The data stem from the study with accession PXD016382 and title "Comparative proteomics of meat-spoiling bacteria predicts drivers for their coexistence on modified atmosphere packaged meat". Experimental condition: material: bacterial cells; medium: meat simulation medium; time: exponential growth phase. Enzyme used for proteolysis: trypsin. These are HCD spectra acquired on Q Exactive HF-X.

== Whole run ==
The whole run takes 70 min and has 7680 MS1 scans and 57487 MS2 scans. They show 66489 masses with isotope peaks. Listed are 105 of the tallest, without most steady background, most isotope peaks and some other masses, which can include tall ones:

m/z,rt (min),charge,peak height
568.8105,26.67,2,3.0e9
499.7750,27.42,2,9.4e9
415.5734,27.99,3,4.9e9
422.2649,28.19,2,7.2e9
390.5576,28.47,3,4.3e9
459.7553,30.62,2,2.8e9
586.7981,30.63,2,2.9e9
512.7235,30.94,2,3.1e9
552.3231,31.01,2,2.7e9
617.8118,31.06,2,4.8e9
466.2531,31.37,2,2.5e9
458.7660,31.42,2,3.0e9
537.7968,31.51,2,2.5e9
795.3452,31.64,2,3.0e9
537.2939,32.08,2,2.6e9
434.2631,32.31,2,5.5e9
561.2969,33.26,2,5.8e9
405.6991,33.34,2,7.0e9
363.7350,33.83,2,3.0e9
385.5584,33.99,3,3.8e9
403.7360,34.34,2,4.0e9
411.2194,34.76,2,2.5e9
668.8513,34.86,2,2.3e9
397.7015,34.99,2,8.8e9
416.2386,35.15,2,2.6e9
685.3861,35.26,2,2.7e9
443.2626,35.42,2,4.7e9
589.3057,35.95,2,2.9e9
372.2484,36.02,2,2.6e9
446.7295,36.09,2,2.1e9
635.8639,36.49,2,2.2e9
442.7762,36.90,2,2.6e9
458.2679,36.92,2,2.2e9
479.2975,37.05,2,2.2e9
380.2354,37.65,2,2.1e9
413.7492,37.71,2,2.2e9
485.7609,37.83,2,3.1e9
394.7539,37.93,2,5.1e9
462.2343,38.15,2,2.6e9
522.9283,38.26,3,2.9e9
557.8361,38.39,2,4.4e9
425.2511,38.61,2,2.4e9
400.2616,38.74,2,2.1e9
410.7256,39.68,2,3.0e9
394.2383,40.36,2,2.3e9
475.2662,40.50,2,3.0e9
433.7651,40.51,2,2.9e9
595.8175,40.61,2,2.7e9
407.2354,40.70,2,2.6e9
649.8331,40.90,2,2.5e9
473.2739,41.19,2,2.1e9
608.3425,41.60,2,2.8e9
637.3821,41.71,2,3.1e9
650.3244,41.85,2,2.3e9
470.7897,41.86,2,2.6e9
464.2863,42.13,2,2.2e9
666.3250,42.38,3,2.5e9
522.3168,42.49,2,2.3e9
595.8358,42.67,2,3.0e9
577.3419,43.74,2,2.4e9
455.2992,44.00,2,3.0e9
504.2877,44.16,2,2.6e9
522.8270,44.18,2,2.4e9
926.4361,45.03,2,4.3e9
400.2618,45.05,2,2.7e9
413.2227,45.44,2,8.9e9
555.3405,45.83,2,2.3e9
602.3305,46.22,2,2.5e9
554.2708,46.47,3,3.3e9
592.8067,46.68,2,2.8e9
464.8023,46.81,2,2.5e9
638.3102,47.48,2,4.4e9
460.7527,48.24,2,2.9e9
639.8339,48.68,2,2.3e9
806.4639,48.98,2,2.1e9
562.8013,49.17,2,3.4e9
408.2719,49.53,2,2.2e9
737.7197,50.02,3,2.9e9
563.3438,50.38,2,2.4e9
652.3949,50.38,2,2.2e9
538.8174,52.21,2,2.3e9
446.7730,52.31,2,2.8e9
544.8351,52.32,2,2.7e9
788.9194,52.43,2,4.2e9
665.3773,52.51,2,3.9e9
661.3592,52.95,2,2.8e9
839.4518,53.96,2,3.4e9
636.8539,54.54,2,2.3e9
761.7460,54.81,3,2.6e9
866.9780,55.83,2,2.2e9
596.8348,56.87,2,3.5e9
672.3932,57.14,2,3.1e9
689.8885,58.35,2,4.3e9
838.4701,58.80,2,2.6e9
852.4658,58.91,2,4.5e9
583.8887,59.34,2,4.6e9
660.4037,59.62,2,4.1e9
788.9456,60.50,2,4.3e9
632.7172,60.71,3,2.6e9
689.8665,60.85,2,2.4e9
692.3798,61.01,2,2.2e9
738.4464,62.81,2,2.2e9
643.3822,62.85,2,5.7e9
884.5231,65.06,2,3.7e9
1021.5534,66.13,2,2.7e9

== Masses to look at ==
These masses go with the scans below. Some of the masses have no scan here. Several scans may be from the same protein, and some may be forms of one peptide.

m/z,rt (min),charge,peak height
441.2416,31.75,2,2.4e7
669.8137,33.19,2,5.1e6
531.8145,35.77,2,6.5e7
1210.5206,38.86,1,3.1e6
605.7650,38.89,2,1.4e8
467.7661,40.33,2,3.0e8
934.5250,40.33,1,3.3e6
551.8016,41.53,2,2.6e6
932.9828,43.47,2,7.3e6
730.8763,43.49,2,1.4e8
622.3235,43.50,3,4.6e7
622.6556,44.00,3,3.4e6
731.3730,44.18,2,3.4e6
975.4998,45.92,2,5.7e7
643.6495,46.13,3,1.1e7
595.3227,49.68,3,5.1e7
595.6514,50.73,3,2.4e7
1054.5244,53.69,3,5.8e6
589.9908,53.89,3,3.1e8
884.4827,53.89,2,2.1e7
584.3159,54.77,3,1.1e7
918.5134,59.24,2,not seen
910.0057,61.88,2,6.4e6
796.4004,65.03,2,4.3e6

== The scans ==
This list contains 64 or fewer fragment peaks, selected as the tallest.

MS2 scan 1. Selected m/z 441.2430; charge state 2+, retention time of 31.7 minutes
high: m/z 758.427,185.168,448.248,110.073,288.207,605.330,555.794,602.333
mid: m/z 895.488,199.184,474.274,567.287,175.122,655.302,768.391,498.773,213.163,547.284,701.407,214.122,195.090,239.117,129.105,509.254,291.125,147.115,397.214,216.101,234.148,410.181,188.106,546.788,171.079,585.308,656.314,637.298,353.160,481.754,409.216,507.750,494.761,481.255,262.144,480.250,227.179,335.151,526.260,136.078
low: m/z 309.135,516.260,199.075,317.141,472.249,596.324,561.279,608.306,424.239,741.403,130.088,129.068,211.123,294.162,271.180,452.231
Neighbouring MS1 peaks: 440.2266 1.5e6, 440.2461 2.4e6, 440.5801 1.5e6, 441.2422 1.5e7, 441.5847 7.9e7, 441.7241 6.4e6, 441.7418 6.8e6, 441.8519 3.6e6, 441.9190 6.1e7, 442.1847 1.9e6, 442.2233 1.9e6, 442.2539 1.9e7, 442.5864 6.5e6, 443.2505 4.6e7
Identified fragments: 147.12 [y1], 234.15 [y2], 397.21 [y3], 526.26 [y4], 655.30 [y5], 768.39 [y6], 227.18 [b2], 129.11 [y1-H2O], 130.09 [y1-NH3], 637.30 [y5-H2O], 199.18 [a2], 136.08 [Y immonium]
First choice: ILEEYSK (90%)
Looks chimeric with: IVNTHGVQGELR (3+), giving 175.12 [y1], 213.16 [b2], 288.21 [y2], 474.27 [y4], 602.33 [y5], 701.41 [y6], 758.43 [y7], 895.49 [y8]

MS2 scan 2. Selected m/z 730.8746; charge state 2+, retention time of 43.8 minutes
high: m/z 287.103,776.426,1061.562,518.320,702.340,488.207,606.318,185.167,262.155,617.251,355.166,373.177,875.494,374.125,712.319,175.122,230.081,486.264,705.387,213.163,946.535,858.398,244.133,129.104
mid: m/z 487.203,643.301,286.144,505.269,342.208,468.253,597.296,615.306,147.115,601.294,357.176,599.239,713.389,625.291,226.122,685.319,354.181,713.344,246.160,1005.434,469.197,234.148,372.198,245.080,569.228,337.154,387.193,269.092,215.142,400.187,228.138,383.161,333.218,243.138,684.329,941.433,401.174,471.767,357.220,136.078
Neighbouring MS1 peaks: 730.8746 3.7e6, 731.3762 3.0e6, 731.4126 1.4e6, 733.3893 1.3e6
Identified fragments: 147.12 [y1], 234.15 [y2], 333.22 [y3], 505.27 [y5], 606.32 [y6], 705.39 [y7], 776.43 [y8], 875.49 [y9], 946.54 [y10], 1061.56 [y11], 230.08 [b2], 287.10 [b3], 400.19 [b4], 685.32 [b7], 129.10 [y1-H2O], 269.09 [b3-H2O], 383.16 [b4-NH3], 569.23 [b6-NH3], 286.14 [internal-GID], 373.18 [internal-VTGD]
First choice: DNGIDAVAVTGDVSK (99%)

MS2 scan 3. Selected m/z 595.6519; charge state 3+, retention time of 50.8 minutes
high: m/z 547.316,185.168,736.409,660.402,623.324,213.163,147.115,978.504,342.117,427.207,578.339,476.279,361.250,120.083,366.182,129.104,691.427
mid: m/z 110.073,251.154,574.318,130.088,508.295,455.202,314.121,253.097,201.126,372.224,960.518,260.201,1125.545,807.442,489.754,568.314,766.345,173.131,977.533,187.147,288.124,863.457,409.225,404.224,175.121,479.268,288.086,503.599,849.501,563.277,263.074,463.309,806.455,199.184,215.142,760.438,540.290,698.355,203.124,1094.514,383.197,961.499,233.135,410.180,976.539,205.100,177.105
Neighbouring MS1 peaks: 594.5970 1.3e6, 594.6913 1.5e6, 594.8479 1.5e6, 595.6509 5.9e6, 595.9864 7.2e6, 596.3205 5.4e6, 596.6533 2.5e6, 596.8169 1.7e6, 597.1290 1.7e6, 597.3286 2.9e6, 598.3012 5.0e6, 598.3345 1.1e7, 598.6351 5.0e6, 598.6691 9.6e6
Identified fragments: 147.12 [y1], 260.20 [y2], 361.25 [y3], 476.28 [y4], 547.32 [y5], 660.40 [y6], 807.44 [y7], 404.22 [y7++], 1094.51 [y10], 213.16 [b2], 463.31 [b4], 578.34 [b5], 691.43 [b6], 806.46 [b7], 978.50 [b9], 489.75 [b9++], 1125.55 [b10], 563.28 [b10++], 129.10 [y1-H2O], 130.09 [y1-NH3], 372.22 [y7-CH4SO++], 185.17 [a2], 574.32 [parent-CH4SO+++], 187.15 [internal-TL-CO], 215.14 [internal-TL], 251.15 [internal-LH], 253.10 [internal-HD], 263.07 [internal-DM(ox)], 288.09 [internal-N(deam)GD], 288.12 [internal-ADT], 366.18 [internal-LHD], 479.27 [internal-LHDI], 110.07 [H immonium]
First choice: LVLHDIN(deam)GDM(ox)LADTLK (99%)

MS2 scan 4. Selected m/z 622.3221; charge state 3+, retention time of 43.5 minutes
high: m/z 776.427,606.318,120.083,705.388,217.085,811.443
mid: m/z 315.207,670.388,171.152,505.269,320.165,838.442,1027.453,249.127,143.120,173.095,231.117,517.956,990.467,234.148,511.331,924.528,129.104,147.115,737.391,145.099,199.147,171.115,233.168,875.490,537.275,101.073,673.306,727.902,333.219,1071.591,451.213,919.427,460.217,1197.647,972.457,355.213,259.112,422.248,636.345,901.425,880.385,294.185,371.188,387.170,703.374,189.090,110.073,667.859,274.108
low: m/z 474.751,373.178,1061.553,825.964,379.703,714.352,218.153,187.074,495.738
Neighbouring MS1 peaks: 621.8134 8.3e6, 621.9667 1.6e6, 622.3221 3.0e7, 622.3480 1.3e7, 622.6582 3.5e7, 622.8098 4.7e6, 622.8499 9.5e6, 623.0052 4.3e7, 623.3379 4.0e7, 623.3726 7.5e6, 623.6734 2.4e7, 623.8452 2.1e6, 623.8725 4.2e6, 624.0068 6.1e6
Relative to scan 2, this peptide measures about 404.21 Da heavier. The peaks in common include that scan's y2, y3, y5, y6, y7, y8, y9 and y11.
Identified fragments: 147.12 [y1], 234.15 [y2], 333.22 [y3], 505.27 [y5], 606.32 [y6], 705.39 [y7], 776.43 [y8], 875.49 [y9], 1061.55 [y11], 919.43 [b8], 460.22 [b8++], 990.47 [b9], 495.74 [b9++], 129.10 [y1-H2O], 315.21 [y3-H2O], 259.11 [b2-H2O], 673.31 [b6-H2O], 901.43 [b8-H2O], 451.21 [b8-H2O++], 972.46 [b9-H2O], 249.13 [a2], 143.12 [internal-GI-CO], 171.12 [internal-GI], 187.07 [internal-DA], 274.11 [internal-TGD], 373.18 [internal-VTGD], 120.08 [F immonium]
First choice: EFKDNGIDAVAVTGDVSK (99%)
Looks chimeric with: EFQTTVDGAFK (2+), giving 294.19 [y2], 422.25 [y4], 537.28 [y5], 636.35 [y6], 737.39 [y7], 838.44 [y8]

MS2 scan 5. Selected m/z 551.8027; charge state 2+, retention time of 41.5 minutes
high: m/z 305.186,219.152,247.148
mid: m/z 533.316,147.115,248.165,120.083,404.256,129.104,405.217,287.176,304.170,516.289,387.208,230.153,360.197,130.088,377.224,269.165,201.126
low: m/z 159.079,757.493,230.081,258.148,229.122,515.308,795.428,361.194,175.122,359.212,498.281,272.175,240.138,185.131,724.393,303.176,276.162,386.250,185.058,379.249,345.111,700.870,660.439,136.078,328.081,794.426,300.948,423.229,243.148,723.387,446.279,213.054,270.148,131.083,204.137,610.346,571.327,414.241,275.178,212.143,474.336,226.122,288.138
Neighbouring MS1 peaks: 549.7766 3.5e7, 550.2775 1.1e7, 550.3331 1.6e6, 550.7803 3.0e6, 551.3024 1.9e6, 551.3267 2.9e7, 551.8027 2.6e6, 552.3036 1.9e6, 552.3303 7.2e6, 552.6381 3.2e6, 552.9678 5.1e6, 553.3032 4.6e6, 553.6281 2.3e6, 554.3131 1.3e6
Identified fragments: 147.12 [y1], 474.34 [y4], 660.44 [y6], 757.49 [y7], 379.25 [y7++], 230.08 [b2], 345.11 [b3], 129.10 [y1-H2O], 130.09 [y1-NH3], 213.05 [b2-NH3], 328.08 [b3-NH3]
First choice: DNDPSVTIIK with an M+1 precursor (80%)

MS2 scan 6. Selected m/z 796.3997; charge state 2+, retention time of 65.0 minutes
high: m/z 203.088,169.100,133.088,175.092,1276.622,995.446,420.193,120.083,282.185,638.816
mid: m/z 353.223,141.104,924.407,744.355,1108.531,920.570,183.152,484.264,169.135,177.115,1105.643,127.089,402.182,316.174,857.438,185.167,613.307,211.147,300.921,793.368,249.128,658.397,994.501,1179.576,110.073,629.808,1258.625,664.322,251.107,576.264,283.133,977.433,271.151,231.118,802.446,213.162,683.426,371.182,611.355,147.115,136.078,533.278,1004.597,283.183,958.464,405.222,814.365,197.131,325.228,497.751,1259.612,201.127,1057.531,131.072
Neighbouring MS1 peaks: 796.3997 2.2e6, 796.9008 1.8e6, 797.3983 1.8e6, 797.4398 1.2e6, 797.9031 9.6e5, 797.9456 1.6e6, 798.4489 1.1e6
Identified fragments: 283.13 [y2], 420.19 [y3], 533.28 [y4], 664.32 [y5], 793.37 [y6], 924.41 [y7], 995.45 [y8], 1108.53 [y9], 1179.58 [y10], 1276.62 [y11], 638.82 [y11++], 203.09 [b2], 316.17 [b3], 484.26 [b5], 402.18 [y3-H2O], 977.43 [y8-H2O], 1258.63 [y11-H2O], 629.81 [y11-H2O++], 175.09 [a2], 141.10 [internal-PA-CO], 169.10 [internal-PA], 183.15 [internal-IP-CO], 211.15 [internal-IP], 282.19 [internal-IPA], 353.22 [internal-PAIA], 613.31 [internal-PAIAME], 110.07 [H immonium], 136.08 [Y immonium]
First choice: AMIPAIAMEMIHTY (99%)

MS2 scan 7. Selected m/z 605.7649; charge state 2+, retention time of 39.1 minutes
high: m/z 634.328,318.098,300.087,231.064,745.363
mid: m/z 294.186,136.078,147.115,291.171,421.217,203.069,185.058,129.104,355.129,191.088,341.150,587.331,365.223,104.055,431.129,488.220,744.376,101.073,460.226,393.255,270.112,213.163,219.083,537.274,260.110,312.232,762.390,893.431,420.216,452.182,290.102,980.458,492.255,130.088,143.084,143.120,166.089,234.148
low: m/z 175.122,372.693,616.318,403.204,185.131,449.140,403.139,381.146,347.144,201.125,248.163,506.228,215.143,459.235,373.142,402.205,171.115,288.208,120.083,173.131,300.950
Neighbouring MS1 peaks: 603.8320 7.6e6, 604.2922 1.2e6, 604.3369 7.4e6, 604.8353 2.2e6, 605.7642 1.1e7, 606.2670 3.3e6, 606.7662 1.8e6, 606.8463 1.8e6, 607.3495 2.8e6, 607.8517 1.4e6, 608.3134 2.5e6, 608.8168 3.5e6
Identified fragments: 147.12 [y1], 294.19 [y2], 365.22 [y3], 537.27 [y5], 634.33 [y6], 762.39 [y7], 893.43 [y8], 980.46 [y9], 231.06 [b2], 318.10 [b3], 449.14 [b4], 129.10 [y1-H2O], 130.09 [y1-NH3], 616.32 [y6-H2O], 744.38 [y7-H2O], 745.36 [y7-NH3], 372.69 [y7-H2O++], 300.09 [b3-H2O], 431.13 [b4-H2O], 203.07 [a2], 290.10 [a3], 191.09 [internal-SM-CO], 219.08 [internal-SM], 260.11 [internal-MQ], 270.11 [internal-PGD], 341.15 [internal-PGDA], 347.14 [internal-SMQ], 488.22 [internal-PGDAF], 101.07 [Q immonium], 104.06 [M immonium], 120.08 [F immonium]
First choice: DDSMQPGDAFK (99%)

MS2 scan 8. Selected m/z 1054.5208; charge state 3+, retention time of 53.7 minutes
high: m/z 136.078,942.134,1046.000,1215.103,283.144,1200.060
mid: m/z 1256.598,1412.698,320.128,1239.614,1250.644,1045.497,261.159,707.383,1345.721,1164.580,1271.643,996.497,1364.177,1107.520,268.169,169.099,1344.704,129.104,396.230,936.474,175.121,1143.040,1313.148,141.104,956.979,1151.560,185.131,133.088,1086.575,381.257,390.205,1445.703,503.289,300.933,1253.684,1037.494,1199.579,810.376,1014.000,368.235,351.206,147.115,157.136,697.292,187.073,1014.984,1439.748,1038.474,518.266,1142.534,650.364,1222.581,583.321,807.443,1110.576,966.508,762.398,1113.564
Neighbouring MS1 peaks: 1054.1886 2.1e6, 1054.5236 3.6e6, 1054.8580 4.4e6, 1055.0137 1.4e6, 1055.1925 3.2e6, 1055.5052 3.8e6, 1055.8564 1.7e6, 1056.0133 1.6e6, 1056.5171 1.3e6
Identified fragments: 175.12 [y1], 762.40 [y6], 1151.56 [y9], 1142.53 [y20++], 1256.60 [y22++], 185.13 [b2], 1200.06 [b22++], 1037.49 [y8-NH3], 518.27 [b5-H2O], 1045.50 [b20-NH3++], 157.14 [a2], 136.08 [Y immonium], 1046.00 [b20-NH3++ 13C], 1143.04 [y20++ 13C]
First choice: LAYSTLIN(deam)AADYTNSVSHSPYESPQQFR with an M+1 precursor (35%); else LAYSTLINAADYTN(deam)SVSHSPYESPQQFR with an M+1 precursor (25%)

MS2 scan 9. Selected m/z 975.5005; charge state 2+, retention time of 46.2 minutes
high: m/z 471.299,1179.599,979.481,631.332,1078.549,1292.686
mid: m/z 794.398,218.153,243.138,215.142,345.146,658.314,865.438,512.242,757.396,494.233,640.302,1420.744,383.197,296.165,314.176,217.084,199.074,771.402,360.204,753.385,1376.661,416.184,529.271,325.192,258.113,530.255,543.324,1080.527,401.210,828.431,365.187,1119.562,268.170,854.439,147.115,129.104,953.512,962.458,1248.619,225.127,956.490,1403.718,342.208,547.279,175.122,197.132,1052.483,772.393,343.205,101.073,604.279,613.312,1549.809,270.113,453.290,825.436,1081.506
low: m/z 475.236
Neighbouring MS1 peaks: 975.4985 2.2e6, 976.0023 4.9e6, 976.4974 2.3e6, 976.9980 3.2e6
Identified fragments: 147.12 [y1], 218.15 [y2], 471.30 [y5], 631.33 [y6], 794.40 [y7], 865.44 [y8], 979.48 [y9], 1078.55 [y10], 1179.60 [y11], 1292.69 [y12], 1420.74 [y13], 854.44 [y16++], 243.14 [b2], 314.18 [b3], 401.21 [b4], 530.26 [b5], 658.31 [b6], 771.40 [b7], 129.10 [y1-H2O], 962.46 [y9-NH3], 1403.72 [y13-NH3], 225.13 [b2-H2O], 296.17 [b3-H2O], 383.20 [b4-H2O], 512.24 [b5-H2O], 640.30 [b6-H2O], 753.39 [b7-H2O], 953.51 [b9-H2O], 215.14 [a2], 199.07 [internal-SE-H2O], 217.08 [internal-SE], 258.11 [internal-EQ], 325.19 [internal-PGVA], 343.21 [internal-QIT], 345.15 [internal-SEQ], 416.18 [internal-ASEQ], 101.07 [Q immonium]
First choice: ELASEQITVNAYC(cam)PGVAK (99%)
Looks chimeric with: IIDAYGAEYQAPNIEER (2+), giving 175.12 [y1], 342.21 [b3], 757.40 [y6], 828.43 [y7], 956.49 [y8], 1119.56 [y9], 1376.66 [y12]

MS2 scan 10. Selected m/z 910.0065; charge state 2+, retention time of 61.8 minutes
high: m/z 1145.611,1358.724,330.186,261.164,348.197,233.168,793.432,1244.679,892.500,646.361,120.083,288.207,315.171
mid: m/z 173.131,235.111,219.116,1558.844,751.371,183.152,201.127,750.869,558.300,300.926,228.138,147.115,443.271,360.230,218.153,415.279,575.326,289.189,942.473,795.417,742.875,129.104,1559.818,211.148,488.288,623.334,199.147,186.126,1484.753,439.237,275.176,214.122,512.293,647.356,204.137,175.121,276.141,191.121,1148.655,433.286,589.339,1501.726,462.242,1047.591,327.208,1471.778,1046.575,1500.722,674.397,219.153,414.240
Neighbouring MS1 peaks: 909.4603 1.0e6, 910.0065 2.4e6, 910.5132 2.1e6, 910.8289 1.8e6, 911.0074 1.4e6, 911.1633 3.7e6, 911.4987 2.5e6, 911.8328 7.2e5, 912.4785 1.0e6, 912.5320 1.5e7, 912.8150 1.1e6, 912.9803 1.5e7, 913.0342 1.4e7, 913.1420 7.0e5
Identified fragments: 147.12 [y1], 218.15 [y2], 289.19 [y3], 360.23 [y4], 488.29 [y5], 589.34 [y6], 646.36 [y7], 793.43 [y8], 892.50 [y9], 1145.61 [y12], 1244.68 [y13], 1358.72 [y14], 1558.84 [y16], 261.16 [b2], 348.20 [b3], 575.33 [b5], 674.40 [b6], 129.10 [y1-H2O], 201.13 [y2-NH3], 330.19 [b3-H2O], 443.27 [b4-H2O], 558.30 [b5-NH3], 233.17 [a2], 186.13 [internal-NV-CO], 199.15 [internal-VV], 214.12 [internal-NV], 228.14 [internal-IN], 235.11 [internal-FS], 315.17 [internal-SIN], 327.21 [internal-INV], 414.24 [internal-SINV], 462.24 [internal-FSIN], 120.08 [F immonium]
First choice: LFSINVN(-nh3)GVVFGTQAAAK (70%)

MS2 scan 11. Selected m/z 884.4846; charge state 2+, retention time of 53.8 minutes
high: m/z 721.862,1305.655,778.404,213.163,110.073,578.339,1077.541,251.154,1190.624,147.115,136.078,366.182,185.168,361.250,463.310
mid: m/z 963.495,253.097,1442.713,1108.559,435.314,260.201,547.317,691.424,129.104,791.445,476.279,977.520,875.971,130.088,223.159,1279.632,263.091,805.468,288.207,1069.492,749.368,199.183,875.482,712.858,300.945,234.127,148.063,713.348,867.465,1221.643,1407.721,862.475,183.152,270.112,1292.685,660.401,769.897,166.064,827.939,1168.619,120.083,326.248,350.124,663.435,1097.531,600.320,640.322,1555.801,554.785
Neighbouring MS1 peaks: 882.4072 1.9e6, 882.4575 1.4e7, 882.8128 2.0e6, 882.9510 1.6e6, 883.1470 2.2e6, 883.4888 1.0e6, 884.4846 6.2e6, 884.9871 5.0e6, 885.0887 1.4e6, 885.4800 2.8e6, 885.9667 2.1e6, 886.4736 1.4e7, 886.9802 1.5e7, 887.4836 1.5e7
Compared with scan 3, the neutral mass is about 16.98 Da lighter. Recurring here: that scan's b5, b6, y1, y2, y3, y4, y5 and y6. Moved by the same mass, divided by the ion's charge: scan 3's b10 to 1108.56, b10++ to 554.79, y10 to 1077.54.
Identified fragments: 147.12 [y1], 260.20 [y2], 361.25 [y3], 476.28 [y4], 547.32 [y5], 660.40 [y6], 791.45 [y7], 963.50 [y9], 1077.54 [y10], 1190.62 [y11], 1305.66 [y12], 1442.71 [y13], 721.86 [y13++], 1555.80 [y14], 778.40 [y14++], 827.94 [y15++], 213.16 [b2], 326.25 [b3], 463.31 [b4], 578.34 [b5], 691.42 [b6], 805.47 [b7], 977.52 [b9], 1108.56 [b10], 554.79 [b10++], 1221.64 [b11], 1292.69 [b12], 1407.72 [b13], 129.10 [y1-H2O], 130.09 [y1-NH3], 712.86 [y13-H2O++], 713.35 [y13-NH3++], 769.90 [y14-NH3++], 185.17 [a2], 435.31 [a4], 875.48 [parent-H2O++], 875.97 [parent-NH3++], 223.16 [internal-LH-CO], 251.15 [internal-LH], 253.10 [internal-HD], 366.18 [internal-LHD], 110.07 [H immonium]
First choice: LVLHDINGDMLADTLK (99%)

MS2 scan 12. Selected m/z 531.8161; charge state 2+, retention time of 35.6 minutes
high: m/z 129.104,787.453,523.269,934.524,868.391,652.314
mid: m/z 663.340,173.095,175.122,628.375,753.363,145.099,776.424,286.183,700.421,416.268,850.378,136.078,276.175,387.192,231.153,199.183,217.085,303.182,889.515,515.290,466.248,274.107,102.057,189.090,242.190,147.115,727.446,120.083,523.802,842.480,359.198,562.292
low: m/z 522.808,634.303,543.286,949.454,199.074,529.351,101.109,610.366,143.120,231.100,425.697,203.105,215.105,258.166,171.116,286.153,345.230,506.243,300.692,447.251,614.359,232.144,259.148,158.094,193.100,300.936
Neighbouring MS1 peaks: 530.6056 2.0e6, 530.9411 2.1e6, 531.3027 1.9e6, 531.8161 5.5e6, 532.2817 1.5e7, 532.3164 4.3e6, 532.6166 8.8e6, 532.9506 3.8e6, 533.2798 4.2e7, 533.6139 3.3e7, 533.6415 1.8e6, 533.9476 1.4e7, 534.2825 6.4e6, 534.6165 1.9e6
Identified fragments: 175.12 [y1], 232.14 [y2], 345.23 [y3], 416.27 [y4], 529.35 [y5], 700.42 [y7], 787.45 [y8], 934.52 [y9], 276.18 [b2], 158.09 [y1-NH3], 258.17 [b2-H2O], 259.15 [b2-NH3], 101.11 [a1], 522.81 [parent-H2O++], 120.08 [F immonium]
First choice: KFSGNIALGR (99%)
Looks chimeric with: LKSEGLVDTEGYQR (3+), giving 242.19 [b2], 303.18 [y2], 466.25 [y3], 515.29 [b5], 523.27 [y4], 628.38 [b6], 652.31 [y5], 727.45 [b7], 753.36 [y6], 842.48 [b8], 868.39 [y7]

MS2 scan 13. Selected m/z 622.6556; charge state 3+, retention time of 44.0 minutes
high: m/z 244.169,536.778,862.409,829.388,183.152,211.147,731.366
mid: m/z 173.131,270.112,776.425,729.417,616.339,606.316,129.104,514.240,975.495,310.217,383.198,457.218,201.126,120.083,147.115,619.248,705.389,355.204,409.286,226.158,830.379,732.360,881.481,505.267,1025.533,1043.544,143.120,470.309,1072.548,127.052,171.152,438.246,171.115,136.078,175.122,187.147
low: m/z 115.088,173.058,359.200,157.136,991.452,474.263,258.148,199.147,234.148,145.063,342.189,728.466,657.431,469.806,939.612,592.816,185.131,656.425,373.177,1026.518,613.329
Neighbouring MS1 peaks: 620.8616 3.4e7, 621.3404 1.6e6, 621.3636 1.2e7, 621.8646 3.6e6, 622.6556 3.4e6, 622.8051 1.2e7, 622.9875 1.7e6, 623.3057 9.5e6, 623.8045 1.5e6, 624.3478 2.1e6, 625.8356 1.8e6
Relative to scan 4, the neutral mass is about 1.00 Da heavier. The peaks in common include that scan's y1, y2, y5, y6, y7 and y8. Moved by the same mass: that scan's b9 to 991.45.
Identified fragments: 147.12 [y1], 234.15 [y2], 505.27 [y5], 606.32 [y6], 705.39 [y7], 776.43 [y8], 616.34 [y13++], 731.37 [y15++], 991.45 [b9], 129.10 [y1-H2O], 1043.54 [y11-H2O], 120.08 [F immonium]
First choice: EFKDN(deam)GIDAVAVTGDVSK (85%)

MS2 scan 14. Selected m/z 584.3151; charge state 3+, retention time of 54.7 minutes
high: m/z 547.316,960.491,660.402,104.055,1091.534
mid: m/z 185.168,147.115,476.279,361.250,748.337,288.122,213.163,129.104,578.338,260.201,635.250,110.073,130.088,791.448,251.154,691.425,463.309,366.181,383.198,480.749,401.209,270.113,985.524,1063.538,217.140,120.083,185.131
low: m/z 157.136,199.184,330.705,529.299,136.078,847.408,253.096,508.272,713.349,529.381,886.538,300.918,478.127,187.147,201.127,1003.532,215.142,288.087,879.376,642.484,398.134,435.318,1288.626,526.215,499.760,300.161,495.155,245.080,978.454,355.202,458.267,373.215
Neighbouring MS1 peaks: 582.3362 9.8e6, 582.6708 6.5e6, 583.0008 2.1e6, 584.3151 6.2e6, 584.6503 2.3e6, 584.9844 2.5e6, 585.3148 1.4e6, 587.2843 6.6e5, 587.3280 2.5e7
Against scan 11, this peptide measures about 17.03 Da lighter. Shared peaks include that scan's b6, y1, y2, y3, y4, y5, y6 and y7. Moved by the same mass, divided by the ion's charge: scan 11's b9 to 960.49, b10 to 1091.53, y12 to 1288.63, y13++ to 713.35.
Identified fragments: 147.12 [y1], 260.20 [y2], 361.25 [y3], 476.28 [y4], 547.32 [y5], 660.40 [y6], 330.71 [y6++], 791.45 [y7], 1288.63 [y12], 713.35 [y13++], 213.16 [b2], 463.31 [b4], 578.34 [b5], 691.43 [b6], 960.49 [b9], 480.75 [b9++], 1091.53 [b10], 129.10 [y1-H2O], 130.09 [y1-NH3], 458.27 [y4-H2O], 185.17 [a2], 1063.54 [a10], 157.14 [internal-LA-CO], 185.13 [internal-LA], 187.15 [internal-TL-CO], 215.14 [internal-TL], 251.15 [internal-LH], 253.10 [internal-HD], 270.11 [internal-ADT-H2O], 288.12 [internal-ADT], 300.16 [internal-LAD], 366.18 [internal-LHD], 401.21 [internal-LADT], 104.06 [M immonium], 110.07 [H immonium]
First choice: LVLHDIN(-nh3)GDMLADTLK (70%)

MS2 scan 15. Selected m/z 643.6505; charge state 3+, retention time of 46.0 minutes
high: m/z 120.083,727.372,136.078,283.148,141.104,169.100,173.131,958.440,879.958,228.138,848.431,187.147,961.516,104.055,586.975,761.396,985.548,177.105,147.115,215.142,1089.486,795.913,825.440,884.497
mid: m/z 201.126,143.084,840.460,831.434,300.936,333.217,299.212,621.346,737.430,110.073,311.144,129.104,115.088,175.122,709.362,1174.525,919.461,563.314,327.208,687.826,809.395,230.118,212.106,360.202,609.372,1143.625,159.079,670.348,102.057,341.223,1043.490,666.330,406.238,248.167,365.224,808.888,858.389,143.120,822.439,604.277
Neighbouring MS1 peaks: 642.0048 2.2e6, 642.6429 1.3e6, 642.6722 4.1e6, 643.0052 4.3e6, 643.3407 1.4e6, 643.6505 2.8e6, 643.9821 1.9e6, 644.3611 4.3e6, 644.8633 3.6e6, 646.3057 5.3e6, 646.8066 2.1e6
Identified fragments: 147.12 [y1], 248.17 [y2], 406.24 [y4], 670.35 [y6], 727.37 [y7], 840.46 [y8], 201.13 [b2], 666.33 [b7], 958.44 [b9], 1089.49 [b10], 129.10 [y1-H2O], 709.36 [y7-H2O], 173.13 [a2], 102.06 [E immonium], 104.06 [M immonium], 110.07 [H immonium], 136.08 [Y immonium]
First choice: SIAGHEAYEMLGTYSATK (90%)

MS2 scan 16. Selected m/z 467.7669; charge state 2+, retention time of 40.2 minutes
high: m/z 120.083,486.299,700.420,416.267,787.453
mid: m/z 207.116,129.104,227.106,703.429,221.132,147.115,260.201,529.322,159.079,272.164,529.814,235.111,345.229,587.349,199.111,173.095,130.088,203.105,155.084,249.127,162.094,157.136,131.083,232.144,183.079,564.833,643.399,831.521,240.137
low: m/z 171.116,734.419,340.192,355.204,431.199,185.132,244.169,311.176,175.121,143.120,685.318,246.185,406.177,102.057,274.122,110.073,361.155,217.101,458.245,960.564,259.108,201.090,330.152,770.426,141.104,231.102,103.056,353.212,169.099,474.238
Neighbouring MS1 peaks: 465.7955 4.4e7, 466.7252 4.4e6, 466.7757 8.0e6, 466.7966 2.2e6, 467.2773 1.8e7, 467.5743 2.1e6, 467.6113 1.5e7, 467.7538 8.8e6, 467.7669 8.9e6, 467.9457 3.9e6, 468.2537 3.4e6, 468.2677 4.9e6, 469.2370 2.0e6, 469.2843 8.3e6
Compared with scan 12, this peptide measures about 128.10 Da lighter. Recurring here: that scan's y1, y2, y3, y4, y7 and y8.
Identified fragments: 175.12 [y1], 232.14 [y2], 345.23 [y3], 416.27 [y4], 643.40 [y6], 700.42 [y7], 787.45 [y8], 235.11 [b2], 406.18 [b4], 770.43 [y8-NH3], 217.10 [b2-H2O], 274.12 [b3-H2O], 207.12 [a2], 143.12 [internal-LG-CO], 157.14 [internal-IA-CO], 171.12 [internal-LG], 185.13 [internal-IA], 259.11 [internal-SGN], 120.08 [F immonium]
First choice: FSGNIALGR (99%)

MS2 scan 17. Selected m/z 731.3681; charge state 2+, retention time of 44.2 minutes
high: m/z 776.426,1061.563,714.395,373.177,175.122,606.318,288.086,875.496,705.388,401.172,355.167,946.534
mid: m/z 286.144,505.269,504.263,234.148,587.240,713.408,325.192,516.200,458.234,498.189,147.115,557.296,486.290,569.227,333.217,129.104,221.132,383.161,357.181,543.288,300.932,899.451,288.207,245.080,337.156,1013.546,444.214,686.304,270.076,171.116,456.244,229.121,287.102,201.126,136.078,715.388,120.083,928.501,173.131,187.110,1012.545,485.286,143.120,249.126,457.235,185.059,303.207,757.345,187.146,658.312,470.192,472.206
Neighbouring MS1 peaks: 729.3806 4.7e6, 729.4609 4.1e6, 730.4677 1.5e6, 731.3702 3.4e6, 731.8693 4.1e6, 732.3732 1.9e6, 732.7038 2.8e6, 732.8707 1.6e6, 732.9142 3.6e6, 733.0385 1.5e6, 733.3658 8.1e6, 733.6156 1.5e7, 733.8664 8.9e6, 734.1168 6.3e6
Against scan 2, this peptide measures about 0.99 Da heavier. The peaks in common include that scan's y3, y5, y6, y7, y8, y9, y10 and y11. Moved by the same mass: scan 2's b3 to 288.09, b4 to 401.17, b7 to 686.30.
Identified fragments: 147.12 [y1], 234.15 [y2], 333.22 [y3], 505.27 [y5], 606.32 [y6], 705.39 [y7], 776.43 [y8], 875.50 [y9], 946.53 [y10], 1061.56 [y11], 288.09 [b3], 401.17 [b4], 516.20 [b5], 587.24 [b6], 686.30 [b7], 757.35 [b8], 129.10 [y1-H2O], 270.08 [b3-H2O], 383.16 [b4-H2O], 498.19 [b5-H2O], 569.23 [b6-H2O], 373.18 [a4], 658.31 [a7], 143.12 [internal-GI-CO], 171.12 [internal-GI], 173.13 [internal-VT-CO], 187.11 [internal-VS], 201.13 [internal-VT], 229.12 [internal-ID], 286.14 [internal-N(deam)GI], 357.18 [internal-GIDA]
First choice: DN(deam)GIDAVAVTGDVSK (98%)

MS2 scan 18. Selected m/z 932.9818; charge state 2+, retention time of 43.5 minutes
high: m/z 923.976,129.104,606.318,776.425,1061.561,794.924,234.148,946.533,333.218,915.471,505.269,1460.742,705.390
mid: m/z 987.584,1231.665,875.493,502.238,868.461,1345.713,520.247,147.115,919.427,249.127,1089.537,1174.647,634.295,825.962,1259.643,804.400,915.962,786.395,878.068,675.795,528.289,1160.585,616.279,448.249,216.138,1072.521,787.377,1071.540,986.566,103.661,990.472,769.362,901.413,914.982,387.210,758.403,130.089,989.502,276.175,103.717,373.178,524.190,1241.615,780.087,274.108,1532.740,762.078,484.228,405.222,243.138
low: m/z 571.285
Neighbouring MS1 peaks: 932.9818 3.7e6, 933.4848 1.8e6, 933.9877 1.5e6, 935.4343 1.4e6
Same neutral mass as scan 4, at another charge and at about the same time. Shared peaks include that scan's y2, y3, y5, y6, y7, y8, y9 and y11.
Identified fragments: 147.12 [y1], 234.15 [y2], 333.22 [y3], 448.25 [y4], 505.27 [y5], 606.32 [y6], 705.39 [y7], 776.43 [y8], 875.49 [y9], 946.53 [y10], 1061.56 [y11], 1174.65 [y12], 1231.67 [y13], 1345.71 [y14], 1460.74 [y15], 794.92 [y16++], 868.46 [y17++], 405.22 [b3], 520.25 [b4], 634.30 [b5], 804.40 [b7], 919.43 [b8], 990.47 [b9], 1089.54 [b10], 1259.64 [b12], 1532.74 [b15], 129.10 [y1-H2O], 130.09 [y1-NH3], 216.14 [y2-H2O], 387.21 [b3-H2O], 502.24 [b4-H2O], 616.28 [b5-H2O], 786.40 [b7-H2O], 787.38 [b7-NH3], 901.41 [b8-H2O], 249.13 [a2], 923.98 [parent-H2O++], 274.11 [internal-TGD], 276.18 [internal-FK], 373.18 [internal-VTGD]
First choice: EFKDNGIDAVAVTGDVSK (99%)

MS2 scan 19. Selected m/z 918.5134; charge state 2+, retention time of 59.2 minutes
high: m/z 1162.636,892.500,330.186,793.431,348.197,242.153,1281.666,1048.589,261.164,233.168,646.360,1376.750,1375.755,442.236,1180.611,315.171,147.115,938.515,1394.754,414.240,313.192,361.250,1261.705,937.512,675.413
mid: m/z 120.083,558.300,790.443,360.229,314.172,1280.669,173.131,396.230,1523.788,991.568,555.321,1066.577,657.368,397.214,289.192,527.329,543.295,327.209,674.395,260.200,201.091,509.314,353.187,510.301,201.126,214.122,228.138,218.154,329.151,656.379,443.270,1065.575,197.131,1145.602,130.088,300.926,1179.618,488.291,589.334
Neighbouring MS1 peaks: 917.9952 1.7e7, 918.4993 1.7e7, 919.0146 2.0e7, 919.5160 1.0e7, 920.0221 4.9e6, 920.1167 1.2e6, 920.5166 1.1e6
Identified fragments: 147.12 [y1], 218.15 [y2], 289.19 [y3], 360.23 [y4], 488.29 [y5], 589.33 [y6], 646.36 [y7], 793.43 [y8], 892.50 [y9], 991.57 [y10], 1048.59 [y11], 1162.64 [y12], 1261.71 [y13], 1375.76 [y14], 261.16 [b2], 348.20 [b3], 674.40 [b6], 130.09 [y1-NH3], 201.13 [y2-NH3], 1145.60 [y12-NH3], 330.19 [b3-H2O], 443.27 [b4-H2O], 558.30 [b5-NH3], 656.38 [b6-H2O], 657.37 [b6-NH3], 233.17 [a2], 214.12 [internal-NV], 228.14 [internal-IN], 315.17 [internal-SIN], 327.21 [internal-INV], 414.24 [internal-SINV], 120.08 [F immonium], 1376.75 [y14 13C]
First choice: LFSINVNGVVFGTQAAAK (90%)
Looks chimeric with: GALAELTNQFDSNLTIK (2+), giving 242.15 [b3], 260.20 [y2], 313.19 [b4], 361.25 [y3], 442.24 [b5], 555.32 [b6], 675.41 [y6], 790.44 [y7], 937.51 [y8], 1065.58 [y9], 1179.62 [y10], 1280.67 [y11]

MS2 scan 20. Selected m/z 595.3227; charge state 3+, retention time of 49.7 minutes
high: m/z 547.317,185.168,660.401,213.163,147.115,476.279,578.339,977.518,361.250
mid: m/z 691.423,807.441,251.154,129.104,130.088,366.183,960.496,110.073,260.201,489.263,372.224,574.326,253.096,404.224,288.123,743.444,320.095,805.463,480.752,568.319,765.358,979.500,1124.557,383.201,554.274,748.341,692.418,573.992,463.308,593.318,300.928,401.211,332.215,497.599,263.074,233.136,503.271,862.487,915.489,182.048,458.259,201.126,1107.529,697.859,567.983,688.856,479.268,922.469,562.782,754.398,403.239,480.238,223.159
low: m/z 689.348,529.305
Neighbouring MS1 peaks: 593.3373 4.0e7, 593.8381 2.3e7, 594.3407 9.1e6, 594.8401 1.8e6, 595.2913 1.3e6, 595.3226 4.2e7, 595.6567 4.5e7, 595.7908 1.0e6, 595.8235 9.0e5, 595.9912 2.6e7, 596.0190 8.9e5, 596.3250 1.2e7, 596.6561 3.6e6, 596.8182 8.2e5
Compared with scan 3, this peptide measures about 0.99 Da lighter. The peaks in common include scan 3's y1, y2, y3, y4, y5, y6, y7 and y7++. Moved by the same mass, divided by the ion's charge: that scan's b7 to 805.46, b9 to 977.52, b9++ to 489.26, b10 to 1124.56, b10++ to 562.78.
Identified fragments: 147.12 [y1], 260.20 [y2], 361.25 [y3], 476.28 [y4], 547.32 [y5], 660.40 [y6], 807.44 [y7], 404.22 [y7++], 922.47 [y8], 979.50 [y9], 213.16 [b2], 463.31 [b4], 578.34 [b5], 691.42 [b6], 805.46 [b7], 403.24 [b7++], 862.49 [b8], 977.52 [b9], 489.26 [b9++], 1124.56 [b10], 562.78 [b10++], 129.10 [y1-H2O], 130.09 [y1-NH3], 529.31 [y5-H2O], 743.44 [y7-CH4SO], 372.22 [y7-CH4SO++], 915.49 [y9-CH4SO], 960.50 [b9-NH3], 480.75 [b9-NH3++], 1107.53 [b10-NH3], 554.27 [b10-NH3++], 185.17 [a2], 573.99 [parent-CH4SO+++], 223.16 [internal-LH-CO], 251.15 [internal-LH], 253.10 [internal-HD], 263.07 [internal-DM(ox)], 288.12 [internal-ADT], 320.10 [internal-GDM(ox)], 366.18 [internal-LHD], 401.21 [internal-LADT], 479.27 [internal-LHDI], 110.07 [H immonium], 574.33 [parent-CH4SO+++ 13C]
First choice: LVLHDINGDM(ox)LADTLK (99%)

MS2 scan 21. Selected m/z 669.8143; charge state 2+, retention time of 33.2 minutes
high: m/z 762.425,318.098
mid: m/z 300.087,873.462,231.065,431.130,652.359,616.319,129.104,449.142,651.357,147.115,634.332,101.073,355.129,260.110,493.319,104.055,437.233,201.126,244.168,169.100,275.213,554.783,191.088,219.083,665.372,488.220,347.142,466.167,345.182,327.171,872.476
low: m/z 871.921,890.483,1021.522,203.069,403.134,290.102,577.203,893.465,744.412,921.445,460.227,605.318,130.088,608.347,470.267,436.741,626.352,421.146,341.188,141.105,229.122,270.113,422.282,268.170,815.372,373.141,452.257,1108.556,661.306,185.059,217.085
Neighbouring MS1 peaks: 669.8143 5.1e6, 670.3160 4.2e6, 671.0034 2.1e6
Relative to scan 7, the neutral mass is about 128.10 Da heavier. Recurring here: that scan's b2, b3, b4 and y1. Moved by the same mass: scan 7's y2 to 422.28 (y3 here), y3 to 493.32 (y4 here), y5 to 665.37 (y6 here), y6 to 762.43 (y7 here), y7 to 890.48 (y8 here).
Identified fragments: 147.12 [y1], 275.21 [y2], 422.28 [y3], 493.32 [y4], 608.35 [y5], 665.37 [y6], 762.43 [y7], 890.48 [y8], 1021.52 [y9], 1108.56 [y10], 554.78 [y10++], 231.07 [b2], 318.10 [b3], 449.14 [b4], 577.20 [b5], 129.10 [y1-H2O], 130.09 [y1-NH3], 744.41 [y7-H2O], 872.48 [y8-H2O], 873.46 [y8-NH3], 436.74 [y8-H2O++], 437.23 [y8-NH3++], 300.09 [b3-H2O], 431.13 [b4-H2O], 203.07 [a2], 290.10 [a3], 421.15 [a4], 661.31 [parent-NH3++], 191.09 [internal-SM-CO], 219.08 [internal-SM], 260.11 [internal-MQ], 270.11 [internal-PGD], 347.14 [internal-SMQ], 488.22 [internal-PGDAF], 616.32 [internal-PGDAFK], 101.07 [Q immonium], 104.06 [M immonium]
First choice: DDSMQPGDAFKK (99%)

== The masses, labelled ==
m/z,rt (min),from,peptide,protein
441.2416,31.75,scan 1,ILEEYSK,Farnesyl diphosphate synthase (A0A1D2JWQ9)
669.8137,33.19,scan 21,DDSMQPGDAFKK,butA
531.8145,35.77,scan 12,KFSGNIALGR,butA
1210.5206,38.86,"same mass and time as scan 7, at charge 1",DDSMQPGDAFK,butA
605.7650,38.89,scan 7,DDSMQPGDAFK,butA
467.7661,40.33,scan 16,FSGNIALGR,butA
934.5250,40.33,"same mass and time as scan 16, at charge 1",FSGNIALGR,butA
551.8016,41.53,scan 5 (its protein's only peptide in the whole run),DNDPSVTIIK with an M+1 precursor (uncertain),"UPF0398 protein CNY62_10740 (A0A291KIC0), if the peptide is right (rests on one peptide)"
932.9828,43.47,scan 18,EFKDNGIDAVAVTGDVSK,butA
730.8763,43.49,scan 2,DNGIDAVAVTGDVSK,butA
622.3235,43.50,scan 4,EFKDNGIDAVAVTGDVSK,butA
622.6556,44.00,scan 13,EFKDN(deam)GIDAVAVTGDVSK,butA
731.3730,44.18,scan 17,DN(deam)GIDAVAVTGDVSK,butA
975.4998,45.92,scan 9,ELASEQITVNAYC(cam)PGVAK,butA
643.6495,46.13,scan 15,SIAGHEAYEMLGTYSATK,butA
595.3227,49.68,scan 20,LVLHDINGDM(ox)LADTLK,butA
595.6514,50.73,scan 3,LVLHDIN(deam)GDM(ox)LADTLK,butA
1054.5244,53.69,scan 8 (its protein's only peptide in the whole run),LAYSTLIN(deam)AADYTNSVSHSPYESPQQFR with an M+1 precursor (only a guess),"UPF0398 protein CNY62_10740 (A0A291KIC0), if the peptide is right (rests on one peptide)"
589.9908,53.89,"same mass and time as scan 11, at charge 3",LVLHDINGDMLADTLK,butA
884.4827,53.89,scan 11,LVLHDINGDMLADTLK,butA
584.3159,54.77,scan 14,LVLHDIN(-nh3)GDMLADTLK (uncertain),"butA, if the peptide is right"
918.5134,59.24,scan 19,LFSINVNGVVFGTQAAAK,butA
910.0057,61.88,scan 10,LFSINVN(-nh3)GVVFGTQAAAK (uncertain),"butA, if the peptide is right"
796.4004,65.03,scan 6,AMIPAIAMEMIHTY,Farnesyl diphosphate synthase (A0A1D2JWQ9)

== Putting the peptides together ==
- Scans 1 and 6: 2 peptides of Farnesyl diphosphate synthase (CNY62_09560, A0A1D2JWQ9). These scans cover residues 66-79 and 204-210 of its 293 residues.
- Scans 2, 3, 4, 7, 9, 11, 12, 13, 15, 16, 17, 18, 19, 20 and 21: 10 peptides of diacetyl reductase [(S)-acetoin forming] (butA, A0A2X0Q8Y0). These scans cover residues 29-62, 106-123, 139-156, 169-186 and 201-221 of its 257 residues. Scans 10 and 14 may belong here too.